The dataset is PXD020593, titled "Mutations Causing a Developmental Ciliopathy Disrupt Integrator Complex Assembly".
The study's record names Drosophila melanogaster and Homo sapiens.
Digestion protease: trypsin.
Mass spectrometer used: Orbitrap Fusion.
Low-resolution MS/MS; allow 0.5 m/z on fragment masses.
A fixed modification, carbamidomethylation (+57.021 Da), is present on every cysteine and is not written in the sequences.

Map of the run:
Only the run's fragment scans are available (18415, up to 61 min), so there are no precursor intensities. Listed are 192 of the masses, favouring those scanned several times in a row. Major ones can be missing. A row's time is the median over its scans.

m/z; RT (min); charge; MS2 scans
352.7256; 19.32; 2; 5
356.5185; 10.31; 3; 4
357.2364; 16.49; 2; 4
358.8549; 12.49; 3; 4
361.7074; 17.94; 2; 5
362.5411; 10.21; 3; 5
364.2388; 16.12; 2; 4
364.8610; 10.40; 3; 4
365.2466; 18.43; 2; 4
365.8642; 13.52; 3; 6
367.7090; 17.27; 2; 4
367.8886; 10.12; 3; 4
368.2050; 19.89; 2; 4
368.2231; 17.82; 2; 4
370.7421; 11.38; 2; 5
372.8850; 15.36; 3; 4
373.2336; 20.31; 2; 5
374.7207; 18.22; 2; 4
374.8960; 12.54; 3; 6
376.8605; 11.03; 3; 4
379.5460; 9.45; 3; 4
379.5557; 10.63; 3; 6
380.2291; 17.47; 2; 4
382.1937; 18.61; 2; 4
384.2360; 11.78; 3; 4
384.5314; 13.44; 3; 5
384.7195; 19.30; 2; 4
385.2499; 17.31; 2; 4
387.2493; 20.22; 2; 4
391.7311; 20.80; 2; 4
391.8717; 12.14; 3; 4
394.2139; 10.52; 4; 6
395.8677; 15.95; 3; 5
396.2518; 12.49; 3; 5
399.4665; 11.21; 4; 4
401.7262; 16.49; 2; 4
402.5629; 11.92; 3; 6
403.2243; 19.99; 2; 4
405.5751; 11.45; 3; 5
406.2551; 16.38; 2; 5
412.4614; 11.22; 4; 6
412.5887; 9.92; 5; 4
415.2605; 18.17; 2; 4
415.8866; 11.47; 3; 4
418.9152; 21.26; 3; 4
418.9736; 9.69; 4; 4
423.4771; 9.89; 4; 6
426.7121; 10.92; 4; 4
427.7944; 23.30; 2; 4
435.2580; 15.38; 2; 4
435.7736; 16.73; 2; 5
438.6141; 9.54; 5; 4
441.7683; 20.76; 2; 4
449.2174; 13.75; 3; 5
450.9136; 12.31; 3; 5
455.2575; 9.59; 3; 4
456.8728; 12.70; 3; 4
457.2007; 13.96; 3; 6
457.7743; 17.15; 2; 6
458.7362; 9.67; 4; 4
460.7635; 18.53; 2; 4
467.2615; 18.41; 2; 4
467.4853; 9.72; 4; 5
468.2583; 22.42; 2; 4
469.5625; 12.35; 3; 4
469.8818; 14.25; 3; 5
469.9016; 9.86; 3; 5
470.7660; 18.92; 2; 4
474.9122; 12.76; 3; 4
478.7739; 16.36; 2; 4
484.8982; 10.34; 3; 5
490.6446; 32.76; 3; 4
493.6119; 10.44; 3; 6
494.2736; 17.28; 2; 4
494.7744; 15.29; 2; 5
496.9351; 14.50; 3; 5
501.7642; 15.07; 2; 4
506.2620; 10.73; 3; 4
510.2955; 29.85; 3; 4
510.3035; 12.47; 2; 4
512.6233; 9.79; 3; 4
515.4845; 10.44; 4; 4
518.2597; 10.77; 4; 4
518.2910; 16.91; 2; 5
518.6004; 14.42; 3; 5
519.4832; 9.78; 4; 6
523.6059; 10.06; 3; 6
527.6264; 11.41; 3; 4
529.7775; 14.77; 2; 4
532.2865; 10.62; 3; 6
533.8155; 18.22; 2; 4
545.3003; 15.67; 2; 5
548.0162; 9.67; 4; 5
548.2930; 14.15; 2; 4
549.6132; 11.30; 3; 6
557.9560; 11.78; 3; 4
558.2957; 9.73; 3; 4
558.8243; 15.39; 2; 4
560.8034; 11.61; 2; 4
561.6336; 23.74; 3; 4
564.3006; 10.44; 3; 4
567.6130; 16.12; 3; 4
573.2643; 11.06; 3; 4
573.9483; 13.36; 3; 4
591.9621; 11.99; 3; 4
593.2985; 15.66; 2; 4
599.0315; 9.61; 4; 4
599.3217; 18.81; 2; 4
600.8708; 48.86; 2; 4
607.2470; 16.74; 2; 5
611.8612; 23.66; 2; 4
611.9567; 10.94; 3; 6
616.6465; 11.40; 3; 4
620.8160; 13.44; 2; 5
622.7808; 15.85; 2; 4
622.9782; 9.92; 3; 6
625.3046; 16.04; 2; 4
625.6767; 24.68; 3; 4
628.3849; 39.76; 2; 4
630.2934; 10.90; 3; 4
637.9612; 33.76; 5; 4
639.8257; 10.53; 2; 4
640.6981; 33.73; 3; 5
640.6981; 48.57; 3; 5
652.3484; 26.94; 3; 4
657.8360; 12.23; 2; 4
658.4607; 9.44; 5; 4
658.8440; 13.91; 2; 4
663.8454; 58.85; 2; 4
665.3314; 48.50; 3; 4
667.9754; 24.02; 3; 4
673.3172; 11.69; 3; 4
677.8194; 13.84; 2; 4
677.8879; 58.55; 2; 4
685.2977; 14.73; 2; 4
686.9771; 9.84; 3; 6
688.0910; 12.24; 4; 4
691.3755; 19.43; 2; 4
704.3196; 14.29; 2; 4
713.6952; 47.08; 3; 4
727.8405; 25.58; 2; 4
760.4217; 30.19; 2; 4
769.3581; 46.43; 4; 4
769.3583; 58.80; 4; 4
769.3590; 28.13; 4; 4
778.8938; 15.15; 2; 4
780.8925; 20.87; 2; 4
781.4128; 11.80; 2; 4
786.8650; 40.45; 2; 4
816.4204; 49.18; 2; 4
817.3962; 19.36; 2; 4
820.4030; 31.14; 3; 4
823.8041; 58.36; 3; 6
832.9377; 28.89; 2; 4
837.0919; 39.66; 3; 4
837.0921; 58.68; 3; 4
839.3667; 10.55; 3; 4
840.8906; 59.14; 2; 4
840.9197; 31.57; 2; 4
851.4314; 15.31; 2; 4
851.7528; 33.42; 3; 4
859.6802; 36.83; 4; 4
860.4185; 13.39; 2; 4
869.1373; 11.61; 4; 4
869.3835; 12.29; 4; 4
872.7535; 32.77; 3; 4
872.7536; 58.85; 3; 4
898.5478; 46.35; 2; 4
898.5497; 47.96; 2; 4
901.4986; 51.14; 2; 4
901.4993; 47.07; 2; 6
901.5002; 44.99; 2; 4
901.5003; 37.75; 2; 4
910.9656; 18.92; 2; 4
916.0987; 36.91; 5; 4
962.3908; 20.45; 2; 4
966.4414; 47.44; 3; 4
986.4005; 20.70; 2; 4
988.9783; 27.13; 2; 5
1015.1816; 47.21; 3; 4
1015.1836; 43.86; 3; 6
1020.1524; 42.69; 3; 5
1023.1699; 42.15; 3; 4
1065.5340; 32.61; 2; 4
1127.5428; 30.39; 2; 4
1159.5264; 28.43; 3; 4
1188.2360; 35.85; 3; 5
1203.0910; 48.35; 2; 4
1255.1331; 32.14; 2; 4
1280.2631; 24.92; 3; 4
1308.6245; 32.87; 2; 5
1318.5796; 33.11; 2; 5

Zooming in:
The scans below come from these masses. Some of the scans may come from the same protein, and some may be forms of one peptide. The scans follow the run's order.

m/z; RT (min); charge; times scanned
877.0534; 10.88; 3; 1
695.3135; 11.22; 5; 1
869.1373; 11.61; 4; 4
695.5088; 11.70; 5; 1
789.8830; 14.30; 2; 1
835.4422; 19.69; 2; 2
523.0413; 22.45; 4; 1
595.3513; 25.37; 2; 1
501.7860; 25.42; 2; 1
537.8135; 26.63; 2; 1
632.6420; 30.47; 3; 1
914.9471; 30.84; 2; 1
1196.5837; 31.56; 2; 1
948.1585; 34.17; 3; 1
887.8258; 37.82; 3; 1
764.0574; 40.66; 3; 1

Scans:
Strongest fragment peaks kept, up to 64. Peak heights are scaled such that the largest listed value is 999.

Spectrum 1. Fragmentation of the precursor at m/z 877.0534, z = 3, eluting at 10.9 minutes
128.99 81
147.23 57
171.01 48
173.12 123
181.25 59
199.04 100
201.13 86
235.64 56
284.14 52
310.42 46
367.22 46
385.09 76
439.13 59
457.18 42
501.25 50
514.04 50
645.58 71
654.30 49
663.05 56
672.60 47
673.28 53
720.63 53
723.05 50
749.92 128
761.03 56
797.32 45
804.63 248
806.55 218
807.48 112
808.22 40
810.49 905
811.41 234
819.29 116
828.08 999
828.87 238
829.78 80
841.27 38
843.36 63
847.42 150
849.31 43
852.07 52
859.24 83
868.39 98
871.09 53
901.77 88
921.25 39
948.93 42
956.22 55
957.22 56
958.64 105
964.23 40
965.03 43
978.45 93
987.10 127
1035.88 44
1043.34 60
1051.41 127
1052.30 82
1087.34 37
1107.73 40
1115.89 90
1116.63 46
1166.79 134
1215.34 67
Identified fragments:
147.23: y1
284.14: y2
901.77: y15(2+)
987.10: y17(2+)
1051.41: y18(2+)
1115.89: y19(2+)
1166.79: y20(2+)
1215.34: y21(2+)
201.13: b2
128.99: y1-H2O
367.22: y3-H2O
173.12: a2
810.49: y21(3+) or b8-H2O
958.64: y8 or y16(2+)
Best hit: AEPTEEGNNNNDEKETETIETHK (prob. 0.99)
From: Bifunctional lysine-specific demethylase and histidyl-hydroxylase NO66 (NO66, Q7K4H4)

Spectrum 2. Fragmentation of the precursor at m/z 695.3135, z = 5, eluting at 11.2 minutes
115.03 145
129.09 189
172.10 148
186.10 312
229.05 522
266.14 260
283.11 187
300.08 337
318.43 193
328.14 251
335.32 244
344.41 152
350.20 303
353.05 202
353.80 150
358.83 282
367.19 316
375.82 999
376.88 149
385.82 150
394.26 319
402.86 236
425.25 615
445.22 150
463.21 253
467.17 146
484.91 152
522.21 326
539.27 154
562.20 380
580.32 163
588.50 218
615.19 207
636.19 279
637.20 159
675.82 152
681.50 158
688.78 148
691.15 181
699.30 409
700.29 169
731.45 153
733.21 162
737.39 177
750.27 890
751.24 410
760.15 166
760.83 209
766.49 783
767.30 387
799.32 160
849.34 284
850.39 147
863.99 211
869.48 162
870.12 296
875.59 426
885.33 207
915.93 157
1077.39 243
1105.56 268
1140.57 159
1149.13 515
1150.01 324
Identified fragments:
463.21: y4
562.20: y5
699.30: y6
350.20: y6(2+)
885.33: y7
915.93: y16(2+)
675.82: y18(3+)
1105.56: y21(2+)
737.39: y21(3+)
1149.13: y22(2+)
766.49: y22(3+)
799.32: y23(3+)
875.59: y26(3+)
266.14: b2
394.26: b3
522.21: b4
636.19: b5
750.27: b6
375.82: b6(2+)
849.34: b7
425.25: b7(2+)
1077.39: b10
539.27: b10(2+)
129.09: y1-H2O
445.22: y4-H2O
733.21: b6-NH3
615.19: y10(2+) or b19(3+)
700.29: y6 iso1
751.24: b6 iso1
850.39: b7 iso1
Best hit: HQQQNNVGGNVSGGAGHSNGNNDENTWHVQTSK (prob. 0.99)
From: Eukaryotic translation initiation factor 4G1, isoform A (eIF4G1, O61380)

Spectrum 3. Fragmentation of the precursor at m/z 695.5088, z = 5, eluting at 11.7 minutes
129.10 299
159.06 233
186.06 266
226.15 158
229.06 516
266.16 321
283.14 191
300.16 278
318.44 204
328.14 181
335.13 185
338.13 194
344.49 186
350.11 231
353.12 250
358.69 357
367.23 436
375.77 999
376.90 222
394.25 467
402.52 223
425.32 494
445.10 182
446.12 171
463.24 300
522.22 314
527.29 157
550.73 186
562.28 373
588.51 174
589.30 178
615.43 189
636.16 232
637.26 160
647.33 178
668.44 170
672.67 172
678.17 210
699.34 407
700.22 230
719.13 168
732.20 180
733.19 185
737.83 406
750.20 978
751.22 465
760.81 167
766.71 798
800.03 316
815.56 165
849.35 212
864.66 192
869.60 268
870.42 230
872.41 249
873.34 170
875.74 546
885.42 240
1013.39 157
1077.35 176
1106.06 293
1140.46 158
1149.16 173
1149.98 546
Against scan 2, this peptide measures about 0.98 Da heavier. The peaks in common include scan 2's b7(2+), y4, y5, y6, y7, y21(3+), y22(3+) and y26(3+).
Identified fragments:
335.13: y3
463.24: y4
562.28: y5
699.34: y6
885.42: y7
550.73: y9(2+)
615.43: y10(2+)
815.56: y14(2+)
1013.39: y18(2+)
1106.06: y21(2+)
737.83: y21(3+)
1149.98: y22(2+)
766.71: y22(3+)
800.03: y23(3+)
875.74: y26(3+)
266.16: b2
394.25: b3
522.22: b4
636.16: b5
750.20: b6
375.77: b6(2+)
849.35: b7
425.32: b7(2+)
129.10: y1-H2O
1140.46: y22-H2O(2+)
1077.35: y20(2+) or b10
159.06: immonium W
700.22: y6 iso1
751.22: b6 iso1
Best hit: HQQQNNVGGNVSGGAGHSN[Deamidated]GNNDENTWHVQTSK (prob. 0.60); else HQQQNNVGGNVSGGAGHSNGNN[Deamidated]DENTWHVQTSK (prob. 0.10); else HQQQNNVGGNVSGGAGHSNGN[Deamidated]NDENTWHVQTSK (prob. 0.05)
Too few site-determining ions to place the modification firmly.
From: Eukaryotic translation initiation factor 4G1, isoform A (eIF4G1, O61380), if the peptide is right

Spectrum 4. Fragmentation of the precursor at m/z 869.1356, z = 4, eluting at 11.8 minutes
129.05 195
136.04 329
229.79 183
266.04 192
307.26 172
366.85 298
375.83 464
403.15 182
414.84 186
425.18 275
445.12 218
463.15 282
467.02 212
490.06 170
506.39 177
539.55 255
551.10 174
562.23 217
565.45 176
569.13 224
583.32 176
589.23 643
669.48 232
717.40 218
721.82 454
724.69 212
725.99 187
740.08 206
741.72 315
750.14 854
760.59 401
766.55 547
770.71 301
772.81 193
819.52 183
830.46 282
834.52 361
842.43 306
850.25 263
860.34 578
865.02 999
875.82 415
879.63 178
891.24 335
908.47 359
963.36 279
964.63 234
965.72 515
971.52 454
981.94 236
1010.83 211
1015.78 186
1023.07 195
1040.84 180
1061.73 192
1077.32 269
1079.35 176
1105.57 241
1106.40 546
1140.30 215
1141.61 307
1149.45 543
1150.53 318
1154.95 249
Identified fragments:
463.15: y4
562.23: y5
1106.40: y21(2+)
1149.45: y22(2+)
875.82: y26(3+)
266.04: b2
750.14: b6
375.83: b6(2+)
425.18: b7(2+)
963.36: b9
539.55: b10(2+)
589.23: b11(2+)
971.52: b28(3+)
129.05: y1-H2O
1077.32: b10 or y20(2+)
865.02: precursor-H2O(4+)
Best hit: HQQQNNVGGNVSGGAGHSN[Deamidated]GNNDENTWHVQTSK (prob. 0.40); else HQQQNNVGGNVSGGAGHSNGNNDEN[Deamidated]TWHVQTSK (prob. 0.15); else HQQQNNVGGNVSGGAGHSNGNN[Deamidated]DENTWHVQTSK (prob. 0.10); else HQQQNNVGGNVSGGAGHSNGN[Deamidated]NDENTWHVQTSK (prob. 0.10)
Too few site-determining ions to place the modification firmly.
From: Eukaryotic translation initiation factor 4G1, isoform A (eIF4G1, O61380), if the peptide is right

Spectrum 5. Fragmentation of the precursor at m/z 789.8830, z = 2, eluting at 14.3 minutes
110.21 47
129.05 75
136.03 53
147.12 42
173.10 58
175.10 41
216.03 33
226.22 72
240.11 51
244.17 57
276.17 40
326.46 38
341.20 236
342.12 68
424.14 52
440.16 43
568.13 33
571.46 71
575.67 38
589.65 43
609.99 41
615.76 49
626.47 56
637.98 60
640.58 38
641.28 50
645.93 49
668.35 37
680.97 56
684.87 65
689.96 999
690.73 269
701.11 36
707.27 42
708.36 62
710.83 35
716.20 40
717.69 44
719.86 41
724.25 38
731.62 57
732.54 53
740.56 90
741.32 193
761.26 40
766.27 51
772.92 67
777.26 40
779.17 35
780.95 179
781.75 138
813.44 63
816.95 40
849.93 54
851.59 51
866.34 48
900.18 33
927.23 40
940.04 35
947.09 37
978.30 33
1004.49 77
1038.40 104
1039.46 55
Identified fragments:
147.12: y1
244.17: y2
341.20: y3
813.44: y7
689.96: y13(2+)
766.27: b8
226.22: y2-H2O
708.36: y6-H2O
173.10: a2
780.95: precursor-H2O(2+)
Best hit: SLPPGEANSCPQPPK (prob. 0.99)
From: Bifunctional lysine-specific demethylase and histidyl-hydroxylase NO66 (NO66, Q7K4H4)

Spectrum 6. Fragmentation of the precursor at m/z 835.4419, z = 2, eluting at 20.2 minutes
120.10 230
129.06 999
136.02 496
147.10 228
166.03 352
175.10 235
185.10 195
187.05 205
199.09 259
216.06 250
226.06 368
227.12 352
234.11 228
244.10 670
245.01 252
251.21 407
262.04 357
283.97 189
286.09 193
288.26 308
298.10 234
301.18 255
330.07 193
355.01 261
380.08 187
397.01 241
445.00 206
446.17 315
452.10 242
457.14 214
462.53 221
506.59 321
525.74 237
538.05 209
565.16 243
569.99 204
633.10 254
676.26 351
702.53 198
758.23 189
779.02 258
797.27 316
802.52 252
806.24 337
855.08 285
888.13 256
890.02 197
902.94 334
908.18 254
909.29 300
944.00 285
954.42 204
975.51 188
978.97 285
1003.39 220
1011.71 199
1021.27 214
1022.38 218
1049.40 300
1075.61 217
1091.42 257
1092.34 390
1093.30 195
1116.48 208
Identified fragments:
147.10: y1
234.11: y2
676.26: y6
445.00: y8(2+)
1003.39: y9
1116.48: y10
779.02: y14(2+)
251.21: b2
380.08: b3
129.06: y1-H2O
216.06: y2-H2O
Best hit: IHESSIDVLNNTLSK (prob. 0.90)
From: Kinesin-like protein (pav, Q8SXT9)

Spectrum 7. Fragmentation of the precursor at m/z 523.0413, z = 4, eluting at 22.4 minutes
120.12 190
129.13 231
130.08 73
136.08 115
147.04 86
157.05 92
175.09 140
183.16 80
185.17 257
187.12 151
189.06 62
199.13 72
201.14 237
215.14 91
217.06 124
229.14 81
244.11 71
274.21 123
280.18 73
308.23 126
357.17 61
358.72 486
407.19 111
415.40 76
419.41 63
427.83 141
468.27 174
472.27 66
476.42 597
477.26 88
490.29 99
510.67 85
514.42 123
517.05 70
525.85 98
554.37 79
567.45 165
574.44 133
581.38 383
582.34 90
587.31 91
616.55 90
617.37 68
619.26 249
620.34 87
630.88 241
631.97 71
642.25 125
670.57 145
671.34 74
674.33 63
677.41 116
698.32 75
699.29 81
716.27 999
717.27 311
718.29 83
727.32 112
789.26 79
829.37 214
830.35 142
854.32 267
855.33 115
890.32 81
Identified fragments:
175.09: y1
274.21: y2
619.26: y5
716.27: y6
358.72: y6(2+)
829.37: y7
854.32: b7
427.83: b7(2+)
476.42: b8(2+)
581.38: b10(2+)
630.88: b11(2+)
157.05: y1-H2O
698.32: y6-H2O
699.29: y6-NH3
642.25: a5
120.12: immonium F
620.34: y5 iso1
717.27: y6 iso1
830.35: y7 iso1
855.33: b7 iso1
Best hit: KFQHEALPPIVLPSEEVR (prob. 0.99)
From: Bifunctional lysine-specific demethylase and histidyl-hydroxylase NO66 (NO66, Q7K4H4)

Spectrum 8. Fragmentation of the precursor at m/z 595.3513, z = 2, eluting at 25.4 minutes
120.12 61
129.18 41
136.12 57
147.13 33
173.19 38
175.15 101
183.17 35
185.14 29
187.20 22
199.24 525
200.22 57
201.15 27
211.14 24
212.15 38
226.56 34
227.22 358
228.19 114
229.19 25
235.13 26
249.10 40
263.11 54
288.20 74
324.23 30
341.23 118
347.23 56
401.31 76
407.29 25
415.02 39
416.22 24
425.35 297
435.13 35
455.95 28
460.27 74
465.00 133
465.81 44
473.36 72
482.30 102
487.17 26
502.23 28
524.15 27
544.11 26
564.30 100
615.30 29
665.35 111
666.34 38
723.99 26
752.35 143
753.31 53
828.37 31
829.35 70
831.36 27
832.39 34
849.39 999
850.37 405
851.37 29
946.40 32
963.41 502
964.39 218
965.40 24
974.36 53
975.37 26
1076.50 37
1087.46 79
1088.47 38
Identified fragments:
175.15: y1
288.20: y2
401.31: y3
564.30: y4
665.35: y5
752.35: y6
849.39: y7
425.35: y7(2+)
963.41: y8
482.30: y8(2+)
1076.50: y9
227.22: b2
341.23: b3
831.36: y7-H2O
832.39: y7-NH3
946.40: y8-NH3
199.24: a2
136.12: immonium Y
666.34: y5 iso1
753.31: y6 iso1
850.37: y7 iso1
964.39: y8 iso1
Best hit: LLNPSTYLIR (prob. 0.99)
From: Bifunctional lysine-specific demethylase and histidyl-hydroxylase NO66 (NO66, Q7K4H4)

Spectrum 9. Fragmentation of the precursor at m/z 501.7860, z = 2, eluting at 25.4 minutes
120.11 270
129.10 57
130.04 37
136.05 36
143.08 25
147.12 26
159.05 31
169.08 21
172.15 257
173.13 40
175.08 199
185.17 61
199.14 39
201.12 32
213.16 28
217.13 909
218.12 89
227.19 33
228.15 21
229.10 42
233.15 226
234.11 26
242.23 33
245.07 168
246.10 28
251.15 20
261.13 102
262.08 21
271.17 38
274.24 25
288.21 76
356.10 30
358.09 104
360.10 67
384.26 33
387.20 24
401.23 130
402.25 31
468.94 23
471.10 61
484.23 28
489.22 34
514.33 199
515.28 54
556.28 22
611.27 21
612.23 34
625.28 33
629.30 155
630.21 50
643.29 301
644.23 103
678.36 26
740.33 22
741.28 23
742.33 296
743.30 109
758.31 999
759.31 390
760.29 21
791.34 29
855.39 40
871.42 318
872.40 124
Identified fragments:
175.08: y1
288.21: y2
401.23: y3
514.33: y4
643.29: y5
758.31: y6
871.42: y7
245.07: b2
360.10: b3
489.22: b4
271.17: y2-NH3
384.26: y3-NH3
625.28: y5-H2O
740.33: y6-H2O
471.10: b4-H2O
217.13: a2
402.25: y3 iso1
515.28: y4 iso1
644.23: y5 iso1
759.31: y6 iso1
872.40: y7 iso1
Best hit: MLDEILIR (prob. 0.99)
From: Bifunctional lysine-specific demethylase and histidyl-hydroxylase NO66 (NO66, Q7K4H4)

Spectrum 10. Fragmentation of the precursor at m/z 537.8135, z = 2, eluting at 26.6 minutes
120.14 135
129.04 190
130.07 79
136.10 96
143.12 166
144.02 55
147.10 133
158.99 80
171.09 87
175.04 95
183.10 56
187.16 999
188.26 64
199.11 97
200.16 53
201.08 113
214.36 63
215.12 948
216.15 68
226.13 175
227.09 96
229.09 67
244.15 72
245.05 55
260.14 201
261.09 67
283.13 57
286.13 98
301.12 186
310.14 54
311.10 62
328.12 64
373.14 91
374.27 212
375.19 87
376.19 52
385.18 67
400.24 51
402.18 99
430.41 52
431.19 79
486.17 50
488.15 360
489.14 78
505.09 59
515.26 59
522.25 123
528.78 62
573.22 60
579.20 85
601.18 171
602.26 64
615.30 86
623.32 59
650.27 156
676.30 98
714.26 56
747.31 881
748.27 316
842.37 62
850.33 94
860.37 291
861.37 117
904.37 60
Identified fragments:
147.10: y1
260.14: y2
375.19: y3
522.25: y4
650.27: y5
747.31: y6
374.27: y6(2+)
860.37: y7
215.12: b2
328.12: b3
129.04: y1-H2O
842.37: y7-H2O
310.14: b3-H2O
187.16: a2
528.78: precursor-H2O(2+)
120.14: immonium F
748.27: y6 iso1
861.37: y7 iso1
Best hit: TLLPQFDIK (prob. 0.99)
From: Probable aminoacyl tRNA synthase complex-interacting multifunctional protein 2 (AIMP2, Q9VUR3)

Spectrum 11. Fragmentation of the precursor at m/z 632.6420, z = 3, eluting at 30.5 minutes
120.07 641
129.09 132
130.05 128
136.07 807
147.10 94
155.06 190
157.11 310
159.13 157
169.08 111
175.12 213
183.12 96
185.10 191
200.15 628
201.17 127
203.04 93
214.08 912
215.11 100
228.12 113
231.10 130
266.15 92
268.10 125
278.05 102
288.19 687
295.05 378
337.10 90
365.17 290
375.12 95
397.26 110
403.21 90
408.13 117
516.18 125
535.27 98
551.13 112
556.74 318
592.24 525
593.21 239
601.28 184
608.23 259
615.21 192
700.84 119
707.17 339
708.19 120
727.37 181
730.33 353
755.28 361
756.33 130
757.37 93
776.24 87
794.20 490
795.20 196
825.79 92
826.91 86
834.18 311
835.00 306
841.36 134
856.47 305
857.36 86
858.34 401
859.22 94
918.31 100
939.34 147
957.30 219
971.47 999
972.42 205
Identified fragments:
175.12: y1
288.19: y2
375.12: y3
535.27: y4
268.10: y4(2+)
592.24: y5
707.17: y6
794.20: y7
957.30: y8
856.47: y15(2+)
185.10: b2
776.24: y7-H2O
157.11: a2
939.34: b9 or y8-H2O
120.07: immonium F
136.07: immonium Y
159.13: immonium W
593.21: y5 iso1
708.19: y6 iso1
795.20: y7 iso1
Best hit: ALPPAVWGFYSDGCSIR (prob. 0.99)
From: Bifunctional lysine-specific demethylase and histidyl-hydroxylase NO66 (NO66, Q7K4H4)

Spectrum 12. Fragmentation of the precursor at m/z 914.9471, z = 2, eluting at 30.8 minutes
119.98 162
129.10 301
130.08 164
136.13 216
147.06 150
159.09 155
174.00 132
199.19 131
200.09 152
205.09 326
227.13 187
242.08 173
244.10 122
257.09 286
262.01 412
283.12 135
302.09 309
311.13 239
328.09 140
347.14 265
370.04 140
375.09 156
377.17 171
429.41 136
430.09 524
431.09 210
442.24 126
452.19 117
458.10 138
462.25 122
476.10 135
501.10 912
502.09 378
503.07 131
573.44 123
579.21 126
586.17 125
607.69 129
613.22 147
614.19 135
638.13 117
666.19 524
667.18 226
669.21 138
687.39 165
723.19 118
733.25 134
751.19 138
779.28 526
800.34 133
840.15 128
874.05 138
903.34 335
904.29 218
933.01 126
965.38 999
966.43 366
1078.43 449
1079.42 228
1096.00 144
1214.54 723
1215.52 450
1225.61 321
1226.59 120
Identified fragments:
377.17: y3
579.21: y5
666.19: y6
779.28: y7
965.38: y8
1078.43: y9
1225.61: y10
613.22: y10(2+)
205.09: b2
262.01: b3
375.09: b4
476.10: b5
751.19: b7
458.10: b5-H2O
586.17: b6-H2O
733.25: b7-H2O
347.14: a4
723.19: a7
159.09: immonium W
667.18: y6 iso1
966.43: y8 iso1
1079.42: y9 iso1
1226.59: y10 iso1
Best hit: M[Oxidation]GGLTQFIWISSDTTR (prob. 0.99)
From: Eukaryotic translation initiation factor 4G1, isoform A (eIF4G1, O61380)

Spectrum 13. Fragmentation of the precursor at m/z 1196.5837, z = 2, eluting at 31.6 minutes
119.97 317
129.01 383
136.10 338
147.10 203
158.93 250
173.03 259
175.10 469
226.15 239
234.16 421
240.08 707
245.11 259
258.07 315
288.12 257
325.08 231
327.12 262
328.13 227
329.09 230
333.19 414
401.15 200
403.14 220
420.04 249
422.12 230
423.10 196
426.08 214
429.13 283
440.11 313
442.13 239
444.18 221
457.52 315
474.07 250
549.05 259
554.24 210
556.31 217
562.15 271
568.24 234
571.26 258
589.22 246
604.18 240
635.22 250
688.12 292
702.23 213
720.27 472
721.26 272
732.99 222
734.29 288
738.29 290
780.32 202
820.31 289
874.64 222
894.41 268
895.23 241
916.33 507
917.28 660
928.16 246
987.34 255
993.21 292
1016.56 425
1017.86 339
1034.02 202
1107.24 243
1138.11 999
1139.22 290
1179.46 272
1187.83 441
Identified fragments:
175.10: y1
288.12: y2
401.15: y3
738.29: y6
894.41: y8
993.21: y9
1179.46: y11
420.04: b3
820.31: y7-NH3
240.08: b2-NH3
403.14: b3-NH3
549.05: b4-H2O
1187.83: precursor-H2O(2+)
119.97: immonium F
136.10: immonium Y
Best hit: QQYFGGSQMSVADVGVYSSLIR (prob. 0.90)
From: Probable aminoacyl tRNA synthase complex-interacting multifunctional protein 2 (AIMP2, Q9VUR3)

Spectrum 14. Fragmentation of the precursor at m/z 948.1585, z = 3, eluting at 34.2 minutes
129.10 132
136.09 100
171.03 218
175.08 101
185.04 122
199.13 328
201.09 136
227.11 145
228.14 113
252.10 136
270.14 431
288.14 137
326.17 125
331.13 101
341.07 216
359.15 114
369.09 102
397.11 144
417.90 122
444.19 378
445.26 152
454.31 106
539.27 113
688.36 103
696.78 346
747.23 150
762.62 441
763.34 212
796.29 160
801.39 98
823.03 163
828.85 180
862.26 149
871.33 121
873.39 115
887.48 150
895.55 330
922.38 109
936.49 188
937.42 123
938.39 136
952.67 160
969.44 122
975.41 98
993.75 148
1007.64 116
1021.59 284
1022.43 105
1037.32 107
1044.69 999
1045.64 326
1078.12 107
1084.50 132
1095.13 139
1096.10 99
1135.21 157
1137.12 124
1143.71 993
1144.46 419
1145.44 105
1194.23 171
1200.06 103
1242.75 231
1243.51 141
Identified fragments:
175.08: y1
747.23: y6
862.26: y7
975.41: y8
688.36: y12(2+)
895.55: y16(2+)
952.67: y17(2+)
1044.69: y19(2+)
696.78: y19(3+)
1095.13: y20(2+)
1143.71: y21(2+)
1194.23: y22(2+)
1242.75: y23(2+)
201.09: b2
288.14: b3
359.15: b4
270.14: b3-H2O
539.27: b6-H2O
Best hit: LSSAPTPTPSNPFAVLSSLIDKNSNER (prob. 0.99)
From: Eukaryotic translation initiation factor 4G1, isoform A (eIF4G1, O61380)

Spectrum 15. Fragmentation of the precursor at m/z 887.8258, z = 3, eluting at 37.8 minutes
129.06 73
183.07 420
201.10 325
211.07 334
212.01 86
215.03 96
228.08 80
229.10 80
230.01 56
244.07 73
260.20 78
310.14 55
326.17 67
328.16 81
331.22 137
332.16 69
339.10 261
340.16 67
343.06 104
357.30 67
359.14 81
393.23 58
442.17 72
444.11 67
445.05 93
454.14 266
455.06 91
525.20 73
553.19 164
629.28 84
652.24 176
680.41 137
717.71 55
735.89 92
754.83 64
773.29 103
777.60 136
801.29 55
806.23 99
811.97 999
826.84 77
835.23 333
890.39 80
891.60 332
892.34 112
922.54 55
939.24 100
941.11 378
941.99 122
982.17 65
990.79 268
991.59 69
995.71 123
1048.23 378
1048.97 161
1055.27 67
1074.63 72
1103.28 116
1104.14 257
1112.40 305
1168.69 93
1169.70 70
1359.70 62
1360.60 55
Identified fragments:
260.20: y2
331.22: y3
445.05: y8(2+)
1359.70: y12
680.41: y12(2+)
777.60: y14(2+)
835.23: y15(2+)
891.60: y16(2+)
941.11: y17(2+)
990.79: y18(2+)
1048.23: y19(2+)
1112.40: y20(2+)
1168.69: y21(2+)
811.97: y22(3+)
326.17: b3
652.24: b12(2+)
129.06: y1-H2O
1103.28: y20-H2O(2+)
211.07: b2-H2O
201.10: a2
1360.60: y12 iso1
Best hit: EVPLQDVVIN[Deamidated]GHPNFIPYALLALK (prob. 0.90)
From: Probable aminoacyl tRNA synthase complex-interacting multifunctional protein 2 (AIMP2, Q9VUR3)

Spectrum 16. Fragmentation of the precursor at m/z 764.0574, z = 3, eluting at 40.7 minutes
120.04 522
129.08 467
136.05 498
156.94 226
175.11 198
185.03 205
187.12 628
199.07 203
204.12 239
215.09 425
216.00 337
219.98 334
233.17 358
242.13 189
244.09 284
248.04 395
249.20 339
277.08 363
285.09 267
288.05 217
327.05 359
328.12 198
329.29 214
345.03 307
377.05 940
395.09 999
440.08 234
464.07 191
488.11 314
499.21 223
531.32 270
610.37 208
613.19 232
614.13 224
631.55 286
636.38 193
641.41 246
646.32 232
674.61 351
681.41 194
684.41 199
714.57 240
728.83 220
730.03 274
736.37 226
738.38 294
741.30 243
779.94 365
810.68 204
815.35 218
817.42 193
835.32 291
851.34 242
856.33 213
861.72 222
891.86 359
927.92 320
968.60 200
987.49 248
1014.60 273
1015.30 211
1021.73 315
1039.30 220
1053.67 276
Identified fragments:
204.12: y2
488.11: y5
738.38: y7
851.34: y8
1014.60: y9
728.83: y13(2+)
810.68: y14(2+)
891.86: y15(2+)
248.04: b2
395.09: b3
129.08: y1-H2O
285.09: y3-H2O
219.98: a2
120.04: immonium F
136.05: immonium Y
Best hit: CSFIYYILTDYLHLANVGK (prob. 0.99)
From: Eukaryotic translation initiation factor 4G1, isoform A (eIF4G1, O61380)

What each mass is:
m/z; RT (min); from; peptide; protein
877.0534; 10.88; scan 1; AEPTEEGNNNNDEKETETIETHK; NO66
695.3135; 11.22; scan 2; HQQQNNVGGNVSGGAGHSNGNNDENTWHVQTSK; eIF4G1
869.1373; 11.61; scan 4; HQQQNNVGGNVSGGAGHSN[Deamidated]GNNDENTWHVQTSK (only a guess); eIF4G1, if the peptide is right
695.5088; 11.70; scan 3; HQQQNNVGGNVSGGAGHSN[Deamidated]GNNDENTWHVQTSK (uncertain); eIF4G1, if the peptide is right
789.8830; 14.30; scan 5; SLPPGEANSCPQPPK; NO66
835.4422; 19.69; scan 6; IHESSIDVLNNTLSK; pav
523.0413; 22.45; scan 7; KFQHEALPPIVLPSEEVR; NO66
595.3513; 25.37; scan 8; LLNPSTYLIR; NO66
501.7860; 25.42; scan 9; MLDEILIR; NO66
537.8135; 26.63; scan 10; TLLPQFDIK; AIMP2
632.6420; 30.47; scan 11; ALPPAVWGFYSDGCSIR; NO66
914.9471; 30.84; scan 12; M[Oxidation]GGLTQFIWISSDTTR; eIF4G1
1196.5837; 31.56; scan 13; QQYFGGSQMSVADVGVYSSLIR; AIMP2
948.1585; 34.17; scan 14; LSSAPTPTPSNPFAVLSSLIDKNSNER; eIF4G1
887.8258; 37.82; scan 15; EVPLQDVVIN[Deamidated]GHPNFIPYALLALK; AIMP2
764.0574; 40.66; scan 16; CSFIYYILTDYLHLANVGK; eIF4G1

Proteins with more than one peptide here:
- Scans 1, 5, 7, 8, 9 and 11: 6 peptides of Bifunctional lysine-specific demethylase and histidyl-hydroxylase NO66 (NO66, Q7K4H4). These scans cover residues 155-169, 184-206, 257-264, 292-318 and 517-534 of its 653 residues.
- Scans 2, 12, 14 and 16: 4 peptides of Eukaryotic translation initiation factor 4G1, isoform A (eIF4G1, O61380). These scans cover residues 1078-1110, 1138-1180 and 1343-1361 of its 1666 residues. Scans 3 and 4 may belong here too.
- Scans 10, 13 and 15: 3 peptides of Probable aminoacyl tRNA synthase complex-interacting multifunctional protein 2 (AIMP2, Q9VUR3). These scans cover residues 6-14, 133-156 and 287-308 of its 334 residues.